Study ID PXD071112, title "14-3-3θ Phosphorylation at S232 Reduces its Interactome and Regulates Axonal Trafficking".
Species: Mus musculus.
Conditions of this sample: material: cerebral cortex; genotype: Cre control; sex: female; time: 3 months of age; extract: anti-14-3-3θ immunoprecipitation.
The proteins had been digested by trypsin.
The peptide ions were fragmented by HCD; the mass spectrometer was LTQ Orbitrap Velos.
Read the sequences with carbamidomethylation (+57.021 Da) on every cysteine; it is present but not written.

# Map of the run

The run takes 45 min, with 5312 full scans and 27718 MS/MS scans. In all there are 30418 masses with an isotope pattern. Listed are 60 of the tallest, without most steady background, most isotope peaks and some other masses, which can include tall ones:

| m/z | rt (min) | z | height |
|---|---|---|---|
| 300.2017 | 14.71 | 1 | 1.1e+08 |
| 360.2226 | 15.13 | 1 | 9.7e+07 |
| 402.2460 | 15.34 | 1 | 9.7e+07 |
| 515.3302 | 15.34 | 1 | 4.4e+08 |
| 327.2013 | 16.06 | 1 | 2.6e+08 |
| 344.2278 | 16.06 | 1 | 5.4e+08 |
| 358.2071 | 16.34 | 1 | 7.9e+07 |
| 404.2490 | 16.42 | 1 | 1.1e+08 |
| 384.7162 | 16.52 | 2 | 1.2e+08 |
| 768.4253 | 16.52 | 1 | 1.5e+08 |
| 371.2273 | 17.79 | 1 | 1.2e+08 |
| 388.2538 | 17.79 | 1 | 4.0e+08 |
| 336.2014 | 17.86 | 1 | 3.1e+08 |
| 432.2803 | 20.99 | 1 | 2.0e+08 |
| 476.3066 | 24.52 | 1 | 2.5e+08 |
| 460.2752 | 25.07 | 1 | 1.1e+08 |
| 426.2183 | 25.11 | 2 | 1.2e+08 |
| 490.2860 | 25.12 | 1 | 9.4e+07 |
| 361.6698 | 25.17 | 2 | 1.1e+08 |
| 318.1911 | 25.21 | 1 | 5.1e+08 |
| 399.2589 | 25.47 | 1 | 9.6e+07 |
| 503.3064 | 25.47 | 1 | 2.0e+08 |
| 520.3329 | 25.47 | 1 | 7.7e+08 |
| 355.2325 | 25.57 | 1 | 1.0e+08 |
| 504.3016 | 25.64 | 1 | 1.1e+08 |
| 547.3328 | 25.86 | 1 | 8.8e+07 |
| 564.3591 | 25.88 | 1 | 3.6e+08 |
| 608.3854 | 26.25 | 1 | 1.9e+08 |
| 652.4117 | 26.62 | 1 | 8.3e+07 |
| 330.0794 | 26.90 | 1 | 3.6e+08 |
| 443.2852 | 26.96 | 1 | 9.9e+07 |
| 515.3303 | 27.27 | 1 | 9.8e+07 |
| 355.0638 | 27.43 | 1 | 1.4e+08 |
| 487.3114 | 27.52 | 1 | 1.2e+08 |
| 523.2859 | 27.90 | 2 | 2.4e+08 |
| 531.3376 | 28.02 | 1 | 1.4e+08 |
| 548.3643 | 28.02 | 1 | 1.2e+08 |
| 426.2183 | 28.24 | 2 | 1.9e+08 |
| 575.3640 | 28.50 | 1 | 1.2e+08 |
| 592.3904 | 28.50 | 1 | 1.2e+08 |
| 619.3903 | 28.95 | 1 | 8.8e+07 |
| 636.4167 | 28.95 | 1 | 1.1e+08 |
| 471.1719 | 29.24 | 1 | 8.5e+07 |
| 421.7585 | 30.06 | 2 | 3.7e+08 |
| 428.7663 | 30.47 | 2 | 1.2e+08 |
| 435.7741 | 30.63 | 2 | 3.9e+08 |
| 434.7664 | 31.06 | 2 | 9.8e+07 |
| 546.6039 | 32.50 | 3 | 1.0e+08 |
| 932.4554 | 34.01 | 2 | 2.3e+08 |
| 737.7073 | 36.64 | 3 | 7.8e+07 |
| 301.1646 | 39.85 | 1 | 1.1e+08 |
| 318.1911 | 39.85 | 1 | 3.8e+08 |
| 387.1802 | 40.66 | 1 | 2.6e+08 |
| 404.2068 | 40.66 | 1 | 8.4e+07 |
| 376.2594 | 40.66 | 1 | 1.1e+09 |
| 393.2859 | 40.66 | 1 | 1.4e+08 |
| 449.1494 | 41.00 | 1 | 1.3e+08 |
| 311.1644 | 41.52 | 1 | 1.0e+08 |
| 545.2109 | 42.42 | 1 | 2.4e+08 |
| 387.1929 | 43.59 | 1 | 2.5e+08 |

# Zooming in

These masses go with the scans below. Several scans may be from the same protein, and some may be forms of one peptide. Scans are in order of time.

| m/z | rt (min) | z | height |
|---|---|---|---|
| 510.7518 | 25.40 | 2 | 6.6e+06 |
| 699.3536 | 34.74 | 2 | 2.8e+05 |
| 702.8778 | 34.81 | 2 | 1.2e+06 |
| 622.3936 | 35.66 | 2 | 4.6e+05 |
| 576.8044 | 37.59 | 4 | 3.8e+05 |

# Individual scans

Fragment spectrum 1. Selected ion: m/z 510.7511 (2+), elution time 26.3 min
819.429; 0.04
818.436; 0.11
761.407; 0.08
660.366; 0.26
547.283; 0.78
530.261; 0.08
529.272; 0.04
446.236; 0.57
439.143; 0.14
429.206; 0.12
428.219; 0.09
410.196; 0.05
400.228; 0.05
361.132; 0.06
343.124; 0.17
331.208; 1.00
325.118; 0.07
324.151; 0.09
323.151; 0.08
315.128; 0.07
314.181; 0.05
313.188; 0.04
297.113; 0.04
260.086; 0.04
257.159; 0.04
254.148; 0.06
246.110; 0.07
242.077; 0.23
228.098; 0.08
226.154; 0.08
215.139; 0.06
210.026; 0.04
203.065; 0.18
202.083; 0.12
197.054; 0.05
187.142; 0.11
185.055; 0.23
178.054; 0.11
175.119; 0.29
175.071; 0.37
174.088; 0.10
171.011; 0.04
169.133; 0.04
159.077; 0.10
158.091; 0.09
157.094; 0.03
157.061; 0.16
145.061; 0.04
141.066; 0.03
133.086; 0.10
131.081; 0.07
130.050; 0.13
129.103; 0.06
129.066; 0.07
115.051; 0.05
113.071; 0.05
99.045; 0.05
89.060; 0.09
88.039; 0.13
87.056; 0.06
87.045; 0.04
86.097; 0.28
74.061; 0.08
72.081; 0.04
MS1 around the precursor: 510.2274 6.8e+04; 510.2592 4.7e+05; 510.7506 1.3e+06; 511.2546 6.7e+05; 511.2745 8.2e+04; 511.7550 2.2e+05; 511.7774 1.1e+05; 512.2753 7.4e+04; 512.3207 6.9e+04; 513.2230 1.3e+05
ID: not identified

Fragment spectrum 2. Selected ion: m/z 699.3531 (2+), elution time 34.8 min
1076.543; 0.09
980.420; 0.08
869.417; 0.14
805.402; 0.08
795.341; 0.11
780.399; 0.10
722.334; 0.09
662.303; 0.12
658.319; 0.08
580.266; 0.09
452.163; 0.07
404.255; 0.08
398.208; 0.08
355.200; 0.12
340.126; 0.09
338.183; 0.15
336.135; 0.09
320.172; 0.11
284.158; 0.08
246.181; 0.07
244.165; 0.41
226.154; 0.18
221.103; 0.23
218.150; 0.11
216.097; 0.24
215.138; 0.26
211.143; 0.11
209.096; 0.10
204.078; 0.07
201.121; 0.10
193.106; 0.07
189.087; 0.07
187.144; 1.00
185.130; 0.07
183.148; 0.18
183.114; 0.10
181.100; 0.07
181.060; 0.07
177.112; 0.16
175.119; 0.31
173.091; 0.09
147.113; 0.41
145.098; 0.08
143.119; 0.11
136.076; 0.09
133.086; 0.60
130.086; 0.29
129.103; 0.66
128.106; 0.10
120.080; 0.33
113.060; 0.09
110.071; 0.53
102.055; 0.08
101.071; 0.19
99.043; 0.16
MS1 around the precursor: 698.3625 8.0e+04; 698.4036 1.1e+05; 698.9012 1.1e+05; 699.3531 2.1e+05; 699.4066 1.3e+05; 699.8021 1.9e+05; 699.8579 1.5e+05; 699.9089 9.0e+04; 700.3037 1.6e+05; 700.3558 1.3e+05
ID: TISQVFEM(ox)DIAK (prob. 0.80)
Peak assignments: 101.071 immonium Q | 102.055 immonium E | 120.080 immonium F | 129.103 y1-H2O | 130.086 y1-NH3 | 147.113 y1 | 187.144 a2 | 201.121 y2-NH3 | 215.138 b2 | 218.150 y2 | 284.158 b3-H2O | 722.334 y6 | 805.402 b7 | 869.417 y7

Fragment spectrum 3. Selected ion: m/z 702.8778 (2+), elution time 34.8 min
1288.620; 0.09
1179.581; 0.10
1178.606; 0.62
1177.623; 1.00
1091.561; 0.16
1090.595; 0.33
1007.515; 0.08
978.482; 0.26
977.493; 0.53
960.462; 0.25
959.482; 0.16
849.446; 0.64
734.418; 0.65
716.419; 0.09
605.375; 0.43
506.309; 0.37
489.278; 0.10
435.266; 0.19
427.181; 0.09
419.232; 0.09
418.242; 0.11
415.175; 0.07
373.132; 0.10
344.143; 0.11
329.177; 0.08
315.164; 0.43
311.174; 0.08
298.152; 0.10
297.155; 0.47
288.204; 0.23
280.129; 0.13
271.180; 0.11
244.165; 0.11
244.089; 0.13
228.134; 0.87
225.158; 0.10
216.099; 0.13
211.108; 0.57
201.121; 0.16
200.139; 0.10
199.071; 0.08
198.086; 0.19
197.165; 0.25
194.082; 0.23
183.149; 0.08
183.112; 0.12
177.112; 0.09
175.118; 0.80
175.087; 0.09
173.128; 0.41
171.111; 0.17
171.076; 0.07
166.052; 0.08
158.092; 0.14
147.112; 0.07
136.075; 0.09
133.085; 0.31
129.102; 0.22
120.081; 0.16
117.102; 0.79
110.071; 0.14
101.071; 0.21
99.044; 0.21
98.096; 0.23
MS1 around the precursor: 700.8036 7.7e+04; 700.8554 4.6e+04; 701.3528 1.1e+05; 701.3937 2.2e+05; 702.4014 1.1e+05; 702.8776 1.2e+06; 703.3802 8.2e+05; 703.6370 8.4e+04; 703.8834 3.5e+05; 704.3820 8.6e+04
ID: VQSLQDEVAFLR (prob. 0.99)
Peak assignments: 101.071 immonium Q | 120.081 immonium F | 158.092 y1-NH3 | 171.111 int(VA) | 173.128 int(SL-CO) | 175.118 y1 | 183.112 int(SL-H2O) | 198.086 int(QS-H2O) | 200.139 a2 | 201.121 int(SL) | 211.108 b2-NH3 | 216.099 int(QS) | 228.134 b2 | 271.180 y2-NH3 | 288.204 y2 | 297.155 b3-H2O | 315.164 b3 | 344.143 int(DEV) | 373.132 int(QDE) | 418.242 y3-NH3 | 435.266 y3 | 489.278 y4-NH3 | 506.309 y4 | 605.375 y5 | 716.419 y6-H2O | 734.418 y6 | 849.446 y7 | 959.482 y8-H2O | 960.462 y8-NH3 | 977.493 y8 | 1090.595 y9 | 1177.623 y10

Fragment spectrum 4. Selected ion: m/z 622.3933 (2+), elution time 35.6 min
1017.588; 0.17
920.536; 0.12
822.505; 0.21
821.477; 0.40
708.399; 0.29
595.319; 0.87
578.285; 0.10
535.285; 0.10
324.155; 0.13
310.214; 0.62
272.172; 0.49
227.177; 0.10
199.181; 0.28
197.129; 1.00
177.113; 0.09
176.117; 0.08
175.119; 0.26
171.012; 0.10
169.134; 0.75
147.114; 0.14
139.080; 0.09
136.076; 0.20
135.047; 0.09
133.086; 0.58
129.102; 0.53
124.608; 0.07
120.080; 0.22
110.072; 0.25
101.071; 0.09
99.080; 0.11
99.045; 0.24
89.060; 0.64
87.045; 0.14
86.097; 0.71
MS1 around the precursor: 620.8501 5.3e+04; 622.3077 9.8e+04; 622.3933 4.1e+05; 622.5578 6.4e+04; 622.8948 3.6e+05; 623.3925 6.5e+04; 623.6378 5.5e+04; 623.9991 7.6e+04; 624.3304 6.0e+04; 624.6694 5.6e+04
ID: LIPVILPPEPR (prob. 0.99)
Peak assignments: 86.097 immonium L/I | 175.119 y1 | 199.181 a2 | 227.177 b2 | 272.172 y2 | 310.214 int(IPV) | 324.155 int(PPE) | 578.285 y5-NH3 | 595.319 y5 | 708.399 y6 | 821.477 y7

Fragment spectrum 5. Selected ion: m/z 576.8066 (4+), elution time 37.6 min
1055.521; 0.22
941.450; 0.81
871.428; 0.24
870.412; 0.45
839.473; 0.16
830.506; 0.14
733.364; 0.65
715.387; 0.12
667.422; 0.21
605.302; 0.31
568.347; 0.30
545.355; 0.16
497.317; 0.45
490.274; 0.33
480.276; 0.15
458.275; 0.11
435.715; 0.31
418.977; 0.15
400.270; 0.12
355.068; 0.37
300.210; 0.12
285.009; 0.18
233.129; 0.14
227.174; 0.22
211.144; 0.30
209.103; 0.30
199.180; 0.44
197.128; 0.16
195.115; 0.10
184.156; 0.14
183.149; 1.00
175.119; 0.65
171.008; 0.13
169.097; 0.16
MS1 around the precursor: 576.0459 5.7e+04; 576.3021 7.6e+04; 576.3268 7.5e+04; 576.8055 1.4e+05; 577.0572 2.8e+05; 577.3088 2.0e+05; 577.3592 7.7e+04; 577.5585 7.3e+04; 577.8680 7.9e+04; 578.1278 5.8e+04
ID: IIAPPERDM(ox)LPSEGDVAPPKR (prob. 0.90)
Peak assignments: 175.119 y1 | 199.180 a2 | 227.174 b2 | 400.270 y3 | 497.317 y4 | 568.347 y5 | 667.422 y6 | 733.364 b13^2 | 839.473 y8

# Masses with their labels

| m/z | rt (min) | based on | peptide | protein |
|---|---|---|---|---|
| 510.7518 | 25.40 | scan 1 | not assigned | - |
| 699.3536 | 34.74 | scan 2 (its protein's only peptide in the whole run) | TISQVFEM(ox)DIAK (uncertain) | Tbc1d1, if the peptide is right (rests on one peptide) |
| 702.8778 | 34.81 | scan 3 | VQSLQDEVAFLR | Nefm |
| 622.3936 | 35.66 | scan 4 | LIPVILPPEPR | Cracdl |
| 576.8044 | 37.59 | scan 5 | IIAPPERDM(ox)LPSEGDVAPPKR | Cracdl |

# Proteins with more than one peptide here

- Scans 4 and 5: 2 peptides of Capping protein inhibiting regulator of actin like (Cracdl, E9Q3M9). These scans cover residues 477-497 and 999-1009 of its 1175 residues.